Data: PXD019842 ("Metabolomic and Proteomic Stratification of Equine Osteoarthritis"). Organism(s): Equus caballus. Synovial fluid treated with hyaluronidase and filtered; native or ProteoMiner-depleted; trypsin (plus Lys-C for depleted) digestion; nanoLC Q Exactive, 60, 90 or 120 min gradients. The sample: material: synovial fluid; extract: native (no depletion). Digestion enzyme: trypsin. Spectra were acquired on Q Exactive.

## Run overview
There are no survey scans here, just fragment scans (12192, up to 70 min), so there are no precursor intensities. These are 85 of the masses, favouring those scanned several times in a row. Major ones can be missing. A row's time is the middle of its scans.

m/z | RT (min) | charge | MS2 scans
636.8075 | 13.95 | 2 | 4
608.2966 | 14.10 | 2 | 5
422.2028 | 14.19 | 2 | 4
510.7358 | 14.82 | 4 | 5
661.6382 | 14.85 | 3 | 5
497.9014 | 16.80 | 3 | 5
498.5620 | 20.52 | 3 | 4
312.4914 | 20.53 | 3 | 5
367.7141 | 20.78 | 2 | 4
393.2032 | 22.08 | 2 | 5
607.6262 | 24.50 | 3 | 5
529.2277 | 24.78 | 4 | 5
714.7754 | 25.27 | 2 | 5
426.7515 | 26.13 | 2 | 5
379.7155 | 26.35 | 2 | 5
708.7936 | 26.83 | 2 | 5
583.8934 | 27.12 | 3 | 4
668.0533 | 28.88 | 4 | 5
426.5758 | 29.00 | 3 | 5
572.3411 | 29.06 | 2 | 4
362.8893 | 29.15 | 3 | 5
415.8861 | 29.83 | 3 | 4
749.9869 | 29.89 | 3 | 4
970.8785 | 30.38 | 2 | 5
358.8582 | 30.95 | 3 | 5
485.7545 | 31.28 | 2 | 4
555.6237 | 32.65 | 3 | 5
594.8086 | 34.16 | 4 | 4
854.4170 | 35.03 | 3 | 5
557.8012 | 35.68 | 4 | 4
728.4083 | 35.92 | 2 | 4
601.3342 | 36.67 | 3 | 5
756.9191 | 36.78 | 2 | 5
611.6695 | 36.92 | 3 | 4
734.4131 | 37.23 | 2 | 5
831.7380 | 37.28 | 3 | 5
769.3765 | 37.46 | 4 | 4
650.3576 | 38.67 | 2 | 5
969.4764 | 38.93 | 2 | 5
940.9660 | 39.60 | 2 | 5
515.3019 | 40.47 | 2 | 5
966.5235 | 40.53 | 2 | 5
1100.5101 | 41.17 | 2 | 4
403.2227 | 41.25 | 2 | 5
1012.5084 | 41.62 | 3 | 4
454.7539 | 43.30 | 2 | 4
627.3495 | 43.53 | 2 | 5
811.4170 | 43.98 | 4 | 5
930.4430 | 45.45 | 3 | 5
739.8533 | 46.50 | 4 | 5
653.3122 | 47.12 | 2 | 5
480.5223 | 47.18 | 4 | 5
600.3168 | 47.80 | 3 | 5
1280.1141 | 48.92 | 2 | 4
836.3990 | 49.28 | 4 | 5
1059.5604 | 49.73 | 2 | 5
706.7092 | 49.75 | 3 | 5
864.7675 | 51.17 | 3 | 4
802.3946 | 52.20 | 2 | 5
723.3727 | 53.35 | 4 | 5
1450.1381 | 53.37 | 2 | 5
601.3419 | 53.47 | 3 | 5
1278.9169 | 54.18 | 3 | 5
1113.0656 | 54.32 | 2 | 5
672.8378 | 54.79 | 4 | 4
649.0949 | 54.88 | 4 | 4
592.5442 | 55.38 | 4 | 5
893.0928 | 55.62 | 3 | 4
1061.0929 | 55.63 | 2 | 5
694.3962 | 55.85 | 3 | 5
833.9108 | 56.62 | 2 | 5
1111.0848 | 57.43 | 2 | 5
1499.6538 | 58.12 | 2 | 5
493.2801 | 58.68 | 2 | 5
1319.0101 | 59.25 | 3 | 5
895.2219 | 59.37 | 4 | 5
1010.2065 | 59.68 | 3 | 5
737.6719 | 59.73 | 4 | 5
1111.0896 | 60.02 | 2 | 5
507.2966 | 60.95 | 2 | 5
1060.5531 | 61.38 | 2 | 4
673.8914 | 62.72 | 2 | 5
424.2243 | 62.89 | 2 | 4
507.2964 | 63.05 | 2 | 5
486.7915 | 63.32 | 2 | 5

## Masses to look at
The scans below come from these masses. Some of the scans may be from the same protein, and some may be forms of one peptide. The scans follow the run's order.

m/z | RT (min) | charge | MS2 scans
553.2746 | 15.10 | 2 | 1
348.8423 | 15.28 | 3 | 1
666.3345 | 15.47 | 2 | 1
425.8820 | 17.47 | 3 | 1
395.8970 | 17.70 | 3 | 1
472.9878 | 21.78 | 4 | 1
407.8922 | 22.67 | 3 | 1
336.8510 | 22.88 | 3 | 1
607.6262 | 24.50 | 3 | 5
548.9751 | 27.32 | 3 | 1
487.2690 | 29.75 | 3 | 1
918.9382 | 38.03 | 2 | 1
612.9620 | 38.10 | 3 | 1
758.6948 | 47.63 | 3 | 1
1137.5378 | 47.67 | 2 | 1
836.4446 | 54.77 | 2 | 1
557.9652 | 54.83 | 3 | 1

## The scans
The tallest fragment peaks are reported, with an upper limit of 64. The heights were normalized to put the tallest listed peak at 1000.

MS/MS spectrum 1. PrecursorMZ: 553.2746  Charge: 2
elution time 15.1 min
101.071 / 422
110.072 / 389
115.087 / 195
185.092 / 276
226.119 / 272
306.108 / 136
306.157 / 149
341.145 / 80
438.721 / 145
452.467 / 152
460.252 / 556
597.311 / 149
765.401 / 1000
Annotation:
| m/z | ion |
|---|---|
| 460.252 | y4 |
| 597.311 | y5 |
| 765.401 | y7 |
| 341.145 | b3 |
| 438.721 | y8-NH3(2+) |
| 185.092 | a2 |
| 226.119 | int. PQ |
| 306.157 | int. PAH |
| 101.071 | immonium Q |
| 110.072 | immonium H |
Shortlist: {"DPQPAHPSTR": 0.90}
Protein: Myocilin (MYOC, F6QKR7)

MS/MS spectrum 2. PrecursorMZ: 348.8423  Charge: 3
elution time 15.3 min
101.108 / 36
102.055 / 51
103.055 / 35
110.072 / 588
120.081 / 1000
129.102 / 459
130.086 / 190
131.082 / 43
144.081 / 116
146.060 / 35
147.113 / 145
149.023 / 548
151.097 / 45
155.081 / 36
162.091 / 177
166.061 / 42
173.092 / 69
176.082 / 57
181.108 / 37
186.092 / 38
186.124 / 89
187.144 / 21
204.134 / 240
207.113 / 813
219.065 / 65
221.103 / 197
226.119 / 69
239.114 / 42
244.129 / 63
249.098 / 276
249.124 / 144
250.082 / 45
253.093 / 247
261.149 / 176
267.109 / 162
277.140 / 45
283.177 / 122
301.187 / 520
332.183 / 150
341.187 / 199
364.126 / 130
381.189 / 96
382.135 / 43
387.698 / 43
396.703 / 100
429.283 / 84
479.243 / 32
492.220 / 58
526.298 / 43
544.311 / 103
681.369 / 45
Annotation:
| m/z | ion |
|---|---|
| 147.113 | y1 |
| 204.134 | y2 |
| 301.187 | y3 |
| 151.097 | y3(2+) |
| 429.283 | y4 |
| 544.311 | y5 |
| 681.369 | y6 |
| 341.187 | y6(2+) |
| 479.243 | y8(2+) |
| 129.102 | y1-H2O |
| 130.086 | y1-NH3 |
| 186.124 | y2-H2O |
| 283.177 | y3-H2O |
| 526.298 | y5-H2O |
| 332.183 | y6-H2O(2+) |
| 396.703 | y7-H2O(2+) |
| 207.113 | a2 |
| 155.081 | int. PG |
| 239.114 | int. EH-CO |
| 244.129 | int. DK |
| 249.098 | int. EH-H2O |
| 253.093 | int. HD |
| 267.109 | int. EH |
| 364.126 | int. EHD-H2O |
| 381.189 | int. HDK |
| 382.135 | int. EHD |
| 101.108 | immonium K |
| 102.055 | immonium E |
| 110.072 | immonium H |
| 120.081 | immonium F |
Shortlist: {"SFEHDKPGK": 0.99}
Protein: Paraoxonase (PON1, F7DTV1)

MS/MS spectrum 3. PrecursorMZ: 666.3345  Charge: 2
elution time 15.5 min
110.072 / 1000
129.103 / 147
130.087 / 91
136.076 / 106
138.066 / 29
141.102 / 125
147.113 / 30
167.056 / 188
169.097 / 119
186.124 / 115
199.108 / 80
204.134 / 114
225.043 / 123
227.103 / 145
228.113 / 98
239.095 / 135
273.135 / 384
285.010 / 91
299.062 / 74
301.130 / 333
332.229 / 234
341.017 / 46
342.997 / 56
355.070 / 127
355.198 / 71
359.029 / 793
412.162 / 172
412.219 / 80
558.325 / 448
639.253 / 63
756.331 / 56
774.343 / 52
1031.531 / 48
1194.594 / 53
Annotation:
| m/z | ion |
|---|---|
| 147.113 | y1 |
| 332.229 | y2 |
| 558.325 | y4 |
| 1031.531 | y9 |
| 1194.594 | y10 |
| 301.130 | b2 |
| 774.343 | b7 |
| 129.103 | y1-H2O |
| 130.087 | y1-NH3 |
| 412.162 | b3-H2O |
| 756.331 | b7-H2O |
| 273.135 | a2 |
| 199.108 | int. PE-CO |
| 227.103 | int. PE |
| 412.219 | int. PEK(cam) |
| 110.072 | immonium H |
| 136.076 | immonium Y |
Shortlist: {"HYEGSTVPEK(cam)K": 0.70}
Protein: Haptoglobin (LOC100067869, F6XWM5), if the peptide is right

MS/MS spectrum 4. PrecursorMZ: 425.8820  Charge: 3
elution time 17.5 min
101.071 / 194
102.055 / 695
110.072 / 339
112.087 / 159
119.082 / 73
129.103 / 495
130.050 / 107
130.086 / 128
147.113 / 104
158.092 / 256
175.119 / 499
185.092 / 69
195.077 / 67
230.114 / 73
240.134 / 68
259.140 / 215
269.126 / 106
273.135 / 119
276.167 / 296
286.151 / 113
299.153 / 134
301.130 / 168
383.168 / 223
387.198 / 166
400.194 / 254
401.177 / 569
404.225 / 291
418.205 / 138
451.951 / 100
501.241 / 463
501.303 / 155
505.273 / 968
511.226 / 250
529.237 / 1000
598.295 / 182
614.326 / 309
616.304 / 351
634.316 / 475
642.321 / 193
Annotation:
| m/z | ion |
|---|---|
| 175.119 | y1 |
| 276.167 | y2 |
| 404.225 | y3 |
| 505.273 | y4 |
| 634.316 | y5 |
| 286.151 | b2 |
| 401.177 | b3 |
| 529.237 | b4 |
| 642.321 | b5 |
| 158.092 | y1-NH3 |
| 259.140 | y2-NH3 |
| 387.198 | y3-NH3 |
| 616.304 | y5-H2O |
| 269.126 | b2-NH3 |
| 383.168 | b3-H2O |
| 511.226 | b4-H2O |
| 102.055 | a1 |
| 501.241 | a4 |
| 614.326 | a5 |
| 230.114 | int. TQ |
| 400.194 | int. RDQ |
| 101.071 | immonium Q |
| 112.087 | immonium R-NH3 |
Shortlist: {"ERDQLETQTR": 0.99}
Protein: Myocilin (MYOC, F6QKR7)

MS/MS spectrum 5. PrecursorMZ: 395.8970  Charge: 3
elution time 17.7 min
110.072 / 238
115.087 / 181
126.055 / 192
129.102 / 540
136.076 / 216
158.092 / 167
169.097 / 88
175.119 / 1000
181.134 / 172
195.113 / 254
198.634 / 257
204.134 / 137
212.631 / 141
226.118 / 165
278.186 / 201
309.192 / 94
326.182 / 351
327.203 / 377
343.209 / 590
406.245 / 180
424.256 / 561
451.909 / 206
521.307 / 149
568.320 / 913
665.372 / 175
Annotation:
| m/z | ion |
|---|---|
| 175.119 | y1 |
| 343.209 | y3 |
| 568.320 | y5 |
| 665.372 | y6 |
| 327.203 | b3 |
| 424.256 | b4 |
| 212.631 | b4(2+) |
| 521.307 | b5 |
| 158.092 | y1-NH3 |
| 326.182 | y3-NH3 |
| 309.192 | b3-H2O |
| 406.245 | b4-H2O |
| 169.097 | int. PA |
| 195.113 | int. PP |
| 226.118 | int. PQ |
Shortlist: {"KTPPPPPQPAR": 0.99}
Protein: Collagen alpha-3(VI) chain (COL6A3, A0A5F5PTP6)

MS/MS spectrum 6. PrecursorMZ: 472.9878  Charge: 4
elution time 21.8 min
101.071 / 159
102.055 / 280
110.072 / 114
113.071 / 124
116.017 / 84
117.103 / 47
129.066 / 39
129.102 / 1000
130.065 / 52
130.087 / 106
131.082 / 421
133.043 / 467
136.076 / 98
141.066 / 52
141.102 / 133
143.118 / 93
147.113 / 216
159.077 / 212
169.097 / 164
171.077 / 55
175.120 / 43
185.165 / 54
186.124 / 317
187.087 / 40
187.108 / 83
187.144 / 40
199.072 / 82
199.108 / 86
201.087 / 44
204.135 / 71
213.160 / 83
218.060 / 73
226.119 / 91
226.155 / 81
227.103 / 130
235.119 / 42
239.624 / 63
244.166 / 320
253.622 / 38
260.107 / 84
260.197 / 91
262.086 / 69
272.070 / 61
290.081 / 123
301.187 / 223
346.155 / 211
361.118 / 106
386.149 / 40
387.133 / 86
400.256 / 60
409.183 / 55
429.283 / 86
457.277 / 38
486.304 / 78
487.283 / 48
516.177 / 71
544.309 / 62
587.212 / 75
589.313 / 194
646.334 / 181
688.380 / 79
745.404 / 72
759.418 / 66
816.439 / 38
Annotation: no assignments
Shortlist: no confident match

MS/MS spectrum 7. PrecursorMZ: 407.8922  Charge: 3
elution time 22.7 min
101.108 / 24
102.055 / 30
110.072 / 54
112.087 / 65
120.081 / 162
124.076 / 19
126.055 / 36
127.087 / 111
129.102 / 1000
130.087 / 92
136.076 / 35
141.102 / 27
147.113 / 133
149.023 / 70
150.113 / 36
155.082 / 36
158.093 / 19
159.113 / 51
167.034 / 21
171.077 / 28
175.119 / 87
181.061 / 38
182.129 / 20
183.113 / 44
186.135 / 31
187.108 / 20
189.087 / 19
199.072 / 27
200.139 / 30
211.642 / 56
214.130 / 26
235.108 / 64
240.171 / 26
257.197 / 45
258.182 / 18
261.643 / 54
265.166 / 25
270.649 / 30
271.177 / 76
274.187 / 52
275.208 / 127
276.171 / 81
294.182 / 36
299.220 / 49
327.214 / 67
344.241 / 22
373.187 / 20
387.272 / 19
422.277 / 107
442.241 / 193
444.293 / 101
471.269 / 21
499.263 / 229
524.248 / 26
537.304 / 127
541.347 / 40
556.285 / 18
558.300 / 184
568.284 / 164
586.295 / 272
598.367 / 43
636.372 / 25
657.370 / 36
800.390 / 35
Annotation:
| m/z | ion |
|---|---|
| 147.113 | y1 |
| 275.208 | y2 |
| 422.277 | y3 |
| 211.642 | y3(2+) |
| 537.304 | y4 |
| 636.372 | y5 |
| 214.130 | b1 |
| 327.214 | b2 |
| 442.241 | b3 |
| 499.263 | b4 |
| 586.295 | b5 |
| 800.390 | b7 |
| 129.102 | y1-H2O |
| 130.087 | y1-NH3 |
| 257.197 | y2-H2O |
| 258.182 | y2-NH3 |
| 568.284 | b5-H2O |
| 186.135 | a1 |
| 299.220 | a2 |
| 471.269 | a4 |
| 558.300 | a5 |
| 101.108 | immonium K |
| 112.087 | immonium R-NH3 |
| 120.081 | immonium F |
Shortlist: {"(cam)-RLDGSVDFKK": 0.85}
Protein: Fibrinogen gamma chain (FGG, F6W2Y1)

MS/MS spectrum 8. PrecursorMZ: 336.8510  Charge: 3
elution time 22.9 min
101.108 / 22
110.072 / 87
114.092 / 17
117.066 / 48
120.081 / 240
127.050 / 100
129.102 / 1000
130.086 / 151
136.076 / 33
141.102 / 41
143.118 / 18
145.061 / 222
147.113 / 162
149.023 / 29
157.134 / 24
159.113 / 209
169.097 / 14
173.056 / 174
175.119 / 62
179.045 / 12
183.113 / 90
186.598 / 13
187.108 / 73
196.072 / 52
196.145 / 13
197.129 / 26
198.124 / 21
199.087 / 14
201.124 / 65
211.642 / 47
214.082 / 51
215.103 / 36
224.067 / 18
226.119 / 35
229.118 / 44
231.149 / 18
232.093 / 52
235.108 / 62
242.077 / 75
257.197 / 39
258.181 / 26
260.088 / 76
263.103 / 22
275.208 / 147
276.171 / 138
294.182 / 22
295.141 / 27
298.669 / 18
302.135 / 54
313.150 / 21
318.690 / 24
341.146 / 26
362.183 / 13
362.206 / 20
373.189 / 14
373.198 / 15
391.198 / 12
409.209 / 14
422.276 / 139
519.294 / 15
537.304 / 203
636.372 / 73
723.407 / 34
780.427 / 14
Compared with scan 7, the neutral mass is about 213.12 Da lighter. Shared peaks include that scan's y1, y2, y3, y3(2+), y4 and y5. Moved by the same mass: scan 7's b3 to 229.118 (b2 here).
Annotation:
| m/z | ion |
|---|---|
| 147.113 | y1 |
| 275.208 | y2 |
| 422.276 | y3 |
| 211.642 | y3(2+) |
| 537.304 | y4 |
| 636.372 | y5 |
| 318.690 | y5(2+) |
| 723.407 | y6 |
| 362.206 | y6(2+) |
| 780.427 | y7 |
| 229.118 | b2 |
| 129.102 | y1-H2O |
| 130.086 | y1-NH3 |
| 257.197 | y2-H2O |
| 258.181 | y2-NH3 |
| 519.294 | y4-H2O |
| 201.124 | a2 |
| 242.077 | int. DGS-H2O |
| 260.088 | int. DGS |
| 302.135 | int. SVD |
| 391.198 | int. DFK |
| 101.108 | immonium K |
| 120.081 | immonium F |
Shortlist: {"LDGSVDFKK": 0.99}
Protein: Fibrinogen gamma chain (FGG, F6W2Y1)

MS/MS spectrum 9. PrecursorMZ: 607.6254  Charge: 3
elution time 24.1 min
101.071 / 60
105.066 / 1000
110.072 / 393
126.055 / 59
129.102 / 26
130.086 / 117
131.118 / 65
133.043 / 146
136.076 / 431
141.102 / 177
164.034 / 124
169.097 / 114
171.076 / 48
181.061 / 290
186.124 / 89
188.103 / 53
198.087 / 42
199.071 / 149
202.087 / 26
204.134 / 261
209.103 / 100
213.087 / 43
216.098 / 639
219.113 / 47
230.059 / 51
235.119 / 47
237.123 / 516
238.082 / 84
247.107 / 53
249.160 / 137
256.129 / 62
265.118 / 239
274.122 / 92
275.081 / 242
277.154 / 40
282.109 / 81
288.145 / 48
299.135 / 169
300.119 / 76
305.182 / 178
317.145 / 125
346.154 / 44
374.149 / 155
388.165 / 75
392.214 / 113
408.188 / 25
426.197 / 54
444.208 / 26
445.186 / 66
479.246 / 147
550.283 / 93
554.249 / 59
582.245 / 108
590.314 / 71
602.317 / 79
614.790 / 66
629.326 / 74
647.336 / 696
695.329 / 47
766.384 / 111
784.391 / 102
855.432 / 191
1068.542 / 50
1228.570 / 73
Annotation: no assignments
Shortlist: no confident match

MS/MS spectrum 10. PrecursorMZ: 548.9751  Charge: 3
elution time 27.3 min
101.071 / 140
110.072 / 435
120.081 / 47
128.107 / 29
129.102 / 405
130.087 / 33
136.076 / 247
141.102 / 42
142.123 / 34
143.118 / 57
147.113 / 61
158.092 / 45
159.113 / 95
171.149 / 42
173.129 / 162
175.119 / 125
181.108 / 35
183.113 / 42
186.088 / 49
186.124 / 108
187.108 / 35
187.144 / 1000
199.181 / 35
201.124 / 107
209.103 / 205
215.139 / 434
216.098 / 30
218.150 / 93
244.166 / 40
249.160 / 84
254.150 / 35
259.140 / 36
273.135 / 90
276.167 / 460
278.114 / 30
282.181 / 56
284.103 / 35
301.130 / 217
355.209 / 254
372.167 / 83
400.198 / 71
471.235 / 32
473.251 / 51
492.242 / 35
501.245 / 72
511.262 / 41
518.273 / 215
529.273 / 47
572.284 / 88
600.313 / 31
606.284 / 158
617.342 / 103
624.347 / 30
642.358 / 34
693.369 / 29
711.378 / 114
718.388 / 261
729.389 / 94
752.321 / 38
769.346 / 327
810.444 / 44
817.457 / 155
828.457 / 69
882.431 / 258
Annotation:
| m/z | ion |
|---|---|
| 147.113 | y1 |
| 218.150 | y2 |
| 355.209 | y3 |
| 518.273 | y4 |
| 617.342 | y5 |
| 718.388 | y6 |
| 817.457 | y7 |
| 186.124 | b2 |
| 529.273 | b6 |
| 642.358 | b7 |
| 729.389 | b8 |
| 828.457 | b9 |
| 129.102 | y1-H2O |
| 130.087 | y1-NH3 |
| 201.124 | y2-NH3 |
| 501.245 | y4-NH3 |
| 600.313 | y5-NH3 |
| 693.369 | y13-NH3(2+) |
| 511.262 | b6-H2O |
| 624.347 | b7-H2O |
| 711.378 | b8-H2O |
| 810.444 | b9-H2O |
| 372.167 | int. YHA |
| 400.198 | int. VYH |
| 471.235 | int. VYHA |
| 101.071 | immonium Q |
| 110.072 | immonium H |
| 136.076 | immonium Y |
Shortlist: {"GKGQGTLSVVTVYHAK": 0.99}
Protein: Complement C3 (C3, A0A9L0RG95)

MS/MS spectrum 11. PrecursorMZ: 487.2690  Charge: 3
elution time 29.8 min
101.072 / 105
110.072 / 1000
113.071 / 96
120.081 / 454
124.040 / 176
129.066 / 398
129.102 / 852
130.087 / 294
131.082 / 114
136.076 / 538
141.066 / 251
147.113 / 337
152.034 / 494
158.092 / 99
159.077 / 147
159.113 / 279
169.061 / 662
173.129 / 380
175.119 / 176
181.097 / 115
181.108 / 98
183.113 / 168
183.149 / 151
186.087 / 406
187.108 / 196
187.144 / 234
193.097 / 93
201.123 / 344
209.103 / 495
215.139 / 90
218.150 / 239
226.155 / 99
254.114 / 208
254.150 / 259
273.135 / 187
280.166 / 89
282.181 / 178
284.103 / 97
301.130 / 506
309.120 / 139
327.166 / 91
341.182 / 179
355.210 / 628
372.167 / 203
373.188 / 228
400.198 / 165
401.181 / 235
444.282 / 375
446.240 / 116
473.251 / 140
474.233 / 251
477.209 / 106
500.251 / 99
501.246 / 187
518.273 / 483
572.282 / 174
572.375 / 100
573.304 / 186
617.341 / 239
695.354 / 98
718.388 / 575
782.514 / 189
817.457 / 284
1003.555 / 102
Compared with scan 10, the neutral mass is about 185.12 Da lighter. Recurring here: that scan's y1, y2, y3, y4, y5, y6 and y7.
Annotation:
| m/z | ion |
|---|---|
| 147.113 | y1 |
| 218.150 | y2 |
| 355.210 | y3 |
| 518.273 | y4 |
| 617.341 | y5 |
| 718.388 | y6 |
| 817.457 | y7 |
| 1003.555 | y9 |
| 186.087 | b2 |
| 129.102 | y1-H2O |
| 130.087 | y1-NH3 |
| 201.123 | y2-NH3 |
| 501.246 | y4-NH3 |
| 169.061 | b2-NH3 |
| 158.092 | a2 |
| 372.167 | int. YHA |
| 400.198 | int. VYH |
| 101.072 | immonium Q |
| 110.072 | immonium H |
| 136.076 | immonium Y |
Shortlist: {"GQGTLSVVTVYHAK": 0.99}
Protein: Complement C3 (C3, A0A9L0RG95)

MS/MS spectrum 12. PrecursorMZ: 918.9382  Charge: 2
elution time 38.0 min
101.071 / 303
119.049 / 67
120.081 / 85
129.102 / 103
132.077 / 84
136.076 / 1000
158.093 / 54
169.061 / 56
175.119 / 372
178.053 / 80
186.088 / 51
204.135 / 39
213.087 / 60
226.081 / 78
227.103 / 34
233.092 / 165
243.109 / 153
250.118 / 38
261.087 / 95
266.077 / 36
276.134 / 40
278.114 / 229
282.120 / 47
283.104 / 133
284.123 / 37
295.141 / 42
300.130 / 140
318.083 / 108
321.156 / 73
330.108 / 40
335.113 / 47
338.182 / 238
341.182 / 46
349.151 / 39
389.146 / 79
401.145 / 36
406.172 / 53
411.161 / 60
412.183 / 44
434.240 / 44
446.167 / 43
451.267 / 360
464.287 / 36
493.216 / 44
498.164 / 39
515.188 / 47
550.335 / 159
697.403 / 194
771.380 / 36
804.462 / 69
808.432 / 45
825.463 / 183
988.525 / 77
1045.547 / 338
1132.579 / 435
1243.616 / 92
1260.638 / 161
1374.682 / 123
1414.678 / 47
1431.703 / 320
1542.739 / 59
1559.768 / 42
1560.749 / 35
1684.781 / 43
Annotation:
| m/z | ion |
|---|---|
| 175.119 | y1 |
| 338.182 | y2 |
| 451.267 | y3 |
| 550.335 | y4 |
| 697.403 | y5 |
| 825.463 | y6 |
| 988.525 | y7 |
| 1045.547 | y8 |
| 1132.579 | y9 |
| 1260.638 | y10 |
| 1374.682 | y11 |
| 1431.703 | y12 |
| 1559.768 | y13 |
| 278.114 | b2 |
| 406.172 | b3 |
| 158.093 | y1-NH3 |
| 321.156 | y2-NH3 |
| 434.240 | y3-NH3 |
| 808.432 | y6-NH3 |
| 1243.616 | y10-NH3 |
| 1414.678 | y12-NH3 |
| 1542.739 | y13-NH3 |
| 771.380 | y13-H2O(2+) |
| 261.087 | b2-NH3 |
| 389.146 | b3-NH3 |
| 446.167 | b4-NH3 |
| 250.118 | a2 |
| 186.088 | int. QG |
| 243.109 | int. NQ |
| 276.134 | int. QF |
| 300.130 | int. NQG |
| 349.151 | int. GYQ |
| 101.071 | immonium Q |
| 120.081 | immonium F |
| 136.076 | immonium Y |
Shortlist: {"YNQGNQSGYQFVLYR": 0.99}
Protein: Thiol proteinase inhibitor (KNG1, A0A5F5PUE2)

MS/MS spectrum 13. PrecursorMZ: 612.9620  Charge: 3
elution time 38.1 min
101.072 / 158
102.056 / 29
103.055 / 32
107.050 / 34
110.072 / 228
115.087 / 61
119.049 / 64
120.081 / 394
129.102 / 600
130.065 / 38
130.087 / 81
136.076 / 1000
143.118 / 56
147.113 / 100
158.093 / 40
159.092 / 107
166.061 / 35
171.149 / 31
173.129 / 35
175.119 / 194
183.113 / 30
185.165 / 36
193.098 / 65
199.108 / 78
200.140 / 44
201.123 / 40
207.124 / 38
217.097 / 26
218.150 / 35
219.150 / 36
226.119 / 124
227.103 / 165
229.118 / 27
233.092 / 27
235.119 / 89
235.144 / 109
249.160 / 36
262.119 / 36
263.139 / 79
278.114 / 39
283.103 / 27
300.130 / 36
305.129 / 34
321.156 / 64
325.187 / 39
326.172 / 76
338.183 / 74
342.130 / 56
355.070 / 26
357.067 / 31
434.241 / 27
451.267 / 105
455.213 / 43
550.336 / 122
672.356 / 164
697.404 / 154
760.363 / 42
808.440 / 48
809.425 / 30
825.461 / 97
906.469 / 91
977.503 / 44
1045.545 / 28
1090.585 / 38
Same neutral mass as scan 12, in a different charge state and at about the same time. Recurring here: scan 12's b2, y1, y2, y3, y4, y5, y6 and y8.
Annotation:
| m/z | ion |
|---|---|
| 175.119 | y1 |
| 338.183 | y2 |
| 451.267 | y3 |
| 550.336 | y4 |
| 697.404 | y5 |
| 825.461 | y6 |
| 1045.545 | y8 |
| 278.114 | b2 |
| 158.093 | y1-NH3 |
| 321.156 | y2-NH3 |
| 434.241 | y3-NH3 |
| 808.440 | y6-NH3 |
| 300.130 | int. NQG |
| 101.072 | immonium Q |
| 120.081 | immonium F |
| 136.076 | immonium Y |
Shortlist: {"YNQGNQSGYQFVLYR": 0.99}
Protein: Thiol proteinase inhibitor (KNG1, A0A5F5PUE2)

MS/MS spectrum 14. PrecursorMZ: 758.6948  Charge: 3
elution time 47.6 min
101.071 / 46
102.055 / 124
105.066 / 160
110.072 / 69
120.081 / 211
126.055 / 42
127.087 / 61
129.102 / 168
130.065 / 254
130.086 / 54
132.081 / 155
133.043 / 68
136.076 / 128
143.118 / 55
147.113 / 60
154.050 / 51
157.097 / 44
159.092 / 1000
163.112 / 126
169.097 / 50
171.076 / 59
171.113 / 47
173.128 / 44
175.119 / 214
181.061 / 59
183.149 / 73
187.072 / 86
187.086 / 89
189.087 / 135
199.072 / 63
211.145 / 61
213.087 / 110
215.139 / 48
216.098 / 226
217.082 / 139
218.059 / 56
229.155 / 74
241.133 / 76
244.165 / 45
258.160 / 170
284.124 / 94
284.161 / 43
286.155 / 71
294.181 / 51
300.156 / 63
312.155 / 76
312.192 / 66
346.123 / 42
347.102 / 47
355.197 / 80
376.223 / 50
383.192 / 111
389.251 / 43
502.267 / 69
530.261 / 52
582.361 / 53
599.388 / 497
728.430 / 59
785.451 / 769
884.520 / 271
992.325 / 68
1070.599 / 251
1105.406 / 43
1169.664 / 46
Annotation:
| m/z | ion |
|---|---|
| 175.119 | y1 |
| 389.251 | y3 |
| 599.388 | y5 |
| 728.430 | y6 |
| 785.451 | y7 |
| 884.520 | y8 |
| 1070.599 | y9 |
| 1169.664 | y10 |
| 217.082 | b2 |
| 346.123 | b3 |
| 992.325 | b10 |
| 1105.406 | b11 |
| 582.361 | y5-NH3 |
| 199.072 | b2-H2O |
| 189.087 | a2 |
| 129.102 | int. VG-CO |
| 157.097 | int. VG |
| 183.149 | int. PL-CO |
| 187.072 | int. EG |
| 211.145 | int. PL |
| 215.139 | int. LT |
| 218.059 | int. GC(cam) |
| 258.160 | int. VW-CO |
| 284.124 | int. GEP |
| 286.155 | int. VW |
| 294.181 | int. PLT-H2O |
| 300.156 | int. GEL |
| 312.192 | int. PLT |
| 347.102 | int. C(cam)GE |
| 383.192 | int. VGEP |
| 102.055 | immonium E |
| 133.043 | immonium C(cam) |
| 159.092 | immonium W |
Shortlist: {"SEEGDAGC(cam)GELVWVGEPLTLR": 0.99}
Protein: Myocilin (MYOC, F6QKR7)

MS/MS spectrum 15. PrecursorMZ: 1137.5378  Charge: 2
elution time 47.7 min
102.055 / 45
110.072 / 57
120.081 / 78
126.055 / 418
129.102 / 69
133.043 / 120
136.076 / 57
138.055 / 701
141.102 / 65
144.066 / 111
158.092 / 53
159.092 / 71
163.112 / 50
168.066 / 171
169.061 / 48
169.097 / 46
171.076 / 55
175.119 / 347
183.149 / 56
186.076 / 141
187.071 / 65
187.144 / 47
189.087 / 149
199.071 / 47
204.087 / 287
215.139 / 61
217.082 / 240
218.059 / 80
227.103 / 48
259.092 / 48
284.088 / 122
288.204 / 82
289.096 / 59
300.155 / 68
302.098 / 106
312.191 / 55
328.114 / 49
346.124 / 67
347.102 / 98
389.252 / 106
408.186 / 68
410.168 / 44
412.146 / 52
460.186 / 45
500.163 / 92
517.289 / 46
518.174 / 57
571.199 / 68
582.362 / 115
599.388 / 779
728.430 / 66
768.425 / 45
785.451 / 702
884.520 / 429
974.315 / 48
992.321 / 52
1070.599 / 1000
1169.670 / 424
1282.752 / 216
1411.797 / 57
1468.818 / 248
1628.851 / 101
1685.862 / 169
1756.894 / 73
Same neutral mass as scan 14, at another charge and at about the same time. Recurring here: that scan's y1, y3, y5, y6, y7, y8, y9 and y10.
Annotation:
| m/z | ion |
|---|---|
| 175.119 | y1 |
| 288.204 | y2 |
| 389.252 | y3 |
| 599.388 | y5 |
| 728.430 | y6 |
| 785.451 | y7 |
| 884.520 | y8 |
| 1070.599 | y9 |
| 1169.670 | y10 |
| 1282.752 | y11 |
| 1411.797 | y12 |
| 1468.818 | y13 |
| 1628.851 | y14 |
| 1685.862 | y15 |
| 1756.894 | y16 |
| 217.082 | b2 |
| 346.124 | b3 |
| 518.174 | b5 |
| 992.321 | b10 |
| 158.092 | y1-NH3 |
| 582.362 | y5-NH3 |
| 768.425 | y7-NH3 |
| 199.071 | b2-H2O |
| 328.114 | b3-H2O |
| 500.163 | b5-H2O |
| 571.199 | b6-H2O |
| 974.315 | b10-H2O |
| 189.087 | a2 |
| 169.061 | int. EG-H2O |
| 187.071 | int. EG |
| 187.144 | int. LT-CO |
| 215.139 | int. LT |
| 218.059 | int. GC(cam) |
| 227.103 | int. EP |
| 259.092 | int. EE |
| 284.088 | int. EGD-H2O |
| 289.096 | int. AGC(cam) |
| 300.155 | int. GEL |
| 302.098 | int. EGD |
| 312.191 | int. PLT |
| 347.102 | int. C(cam)GE |
| 460.186 | int. C(cam)GEL |
| 102.055 | immonium E |
| 133.043 | immonium C(cam) |
| 159.092 | immonium W |
Shortlist: {"SEEGDAGC(cam)GELVWVGEPLTLR": 0.99}
Protein: Myocilin (MYOC, F6QKR7)

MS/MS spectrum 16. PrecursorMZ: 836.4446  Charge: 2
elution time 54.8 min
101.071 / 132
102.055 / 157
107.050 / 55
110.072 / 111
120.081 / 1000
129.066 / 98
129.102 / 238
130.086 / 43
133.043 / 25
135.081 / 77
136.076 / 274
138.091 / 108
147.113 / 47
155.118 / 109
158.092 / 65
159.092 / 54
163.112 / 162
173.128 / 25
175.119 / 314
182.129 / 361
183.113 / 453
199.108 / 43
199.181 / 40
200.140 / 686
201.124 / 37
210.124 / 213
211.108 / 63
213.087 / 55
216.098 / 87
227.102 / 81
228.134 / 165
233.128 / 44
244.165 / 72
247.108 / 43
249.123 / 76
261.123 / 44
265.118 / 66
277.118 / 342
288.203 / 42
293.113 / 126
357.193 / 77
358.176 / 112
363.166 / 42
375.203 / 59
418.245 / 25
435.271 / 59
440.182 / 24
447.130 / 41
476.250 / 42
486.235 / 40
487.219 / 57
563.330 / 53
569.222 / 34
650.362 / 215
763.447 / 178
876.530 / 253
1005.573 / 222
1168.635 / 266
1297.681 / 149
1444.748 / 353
Annotation:
| m/z | ion |
|---|---|
| 175.119 | y1 |
| 288.203 | y2 |
| 435.271 | y3 |
| 563.330 | y4 |
| 650.362 | y5 |
| 763.447 | y6 |
| 876.530 | y7 |
| 1005.573 | y8 |
| 1168.635 | y9 |
| 1297.681 | y10 |
| 1444.748 | y11 |
| 228.134 | b2 |
| 375.203 | b3 |
| 158.092 | y1-NH3 |
| 418.245 | y3-NH3 |
| 210.124 | b2-H2O |
| 211.108 | b2-NH3 |
| 357.193 | b3-H2O |
| 358.176 | b3-NH3 |
| 486.235 | b4-H2O |
| 487.219 | b4-NH3 |
| 101.071 | a1 |
| 200.140 | a2 |
| 173.128 | int. LS-CO |
| 183.113 | int. LS-H2O |
| 201.124 | int. LS |
| 216.098 | int. SQ |
| 249.123 | int. FE-CO |
| 265.118 | int. EY-CO |
| 277.118 | int. FE |
| 293.113 | int. EY |
| 363.166 | int. SQF |
| 440.182 | int. FEY |
| 476.250 | int. LSQF |
| 569.222 | int. FEYE |
| 102.055 | immonium E |
| 120.081 | immonium F |
| 136.076 | immonium Y |
Shortlist: {"QVFEYELLSQFLR": 0.99}
Protein: Myocilin (MYOC, F6QKR7)

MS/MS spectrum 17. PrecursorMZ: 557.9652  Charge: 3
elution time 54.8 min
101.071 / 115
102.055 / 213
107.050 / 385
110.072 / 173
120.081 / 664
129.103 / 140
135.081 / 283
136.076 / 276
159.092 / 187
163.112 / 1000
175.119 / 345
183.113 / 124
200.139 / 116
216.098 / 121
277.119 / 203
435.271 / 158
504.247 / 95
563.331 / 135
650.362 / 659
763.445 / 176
The same neutral mass as scan 16, at another charge and at about the same time. Shared peaks include scan 16's y1, y3, y4, y5 and y6.
Annotation:
| m/z | ion |
|---|---|
| 175.119 | y1 |
| 435.271 | y3 |
| 563.331 | y4 |
| 650.362 | y5 |
| 763.445 | y6 |
| 504.247 | b4 |
| 101.071 | a1 |
| 200.139 | a2 |
| 216.098 | int. SQ |
| 277.119 | int. FE |
| 102.055 | immonium E |
| 120.081 | immonium F |
| 136.076 | immonium Y |
Shortlist: {"QVFEYELLSQFLR": 0.99}
Protein: Myocilin (MYOC, F6QKR7)

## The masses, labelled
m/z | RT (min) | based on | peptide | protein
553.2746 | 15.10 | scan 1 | DPQPAHPSTR | MYOC
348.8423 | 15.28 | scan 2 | SFEHDKPGK | PON1
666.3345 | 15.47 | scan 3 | HYEGSTVPEK(cam)K (uncertain) | Haptoglobin (F6XWM5), if the peptide is right
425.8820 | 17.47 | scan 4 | ERDQLETQTR | MYOC
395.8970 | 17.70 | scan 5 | KTPPPPPQPAR | COL6A3
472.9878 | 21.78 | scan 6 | no label | -
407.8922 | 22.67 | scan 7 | (cam)-RLDGSVDFKK | FGG
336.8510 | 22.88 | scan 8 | LDGSVDFKK | FGG
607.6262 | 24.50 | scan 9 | no label | -
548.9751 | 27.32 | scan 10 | GKGQGTLSVVTVYHAK | Complement C3 (A0A9L0RG95)
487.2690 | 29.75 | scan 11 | GQGTLSVVTVYHAK | Complement C3 (A0A9L0RG95)
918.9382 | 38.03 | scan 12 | YNQGNQSGYQFVLYR | KNG1
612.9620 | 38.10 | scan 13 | YNQGNQSGYQFVLYR | KNG1
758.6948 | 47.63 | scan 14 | SEEGDAGC(cam)GELVWVGEPLTLR | MYOC
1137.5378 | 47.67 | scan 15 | SEEGDAGC(cam)GELVWVGEPLTLR | MYOC
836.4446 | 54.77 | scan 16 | QVFEYELLSQFLR | MYOC
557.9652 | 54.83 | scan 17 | QVFEYELLSQFLR | MYOC

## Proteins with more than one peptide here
- Scans 1, 4, 14, 15, 16 and 17: 4 peptides of Myocilin (MYOC, F6QKR7). These scans cover residues 113-122, 224-244, 259-268 and 283-295 of its 490 residues.
- Scans 7 and 8: 2 peptides of Fibrinogen gamma chain (FGG, F6W2Y1). These scans cover residues 230-239 of its 444 residues.
- Scans 10 and 11: 2 peptides of Complement C3 (C3, A0A9L0RG95). These scans cover residues 1409-1424 of its 1736 residues.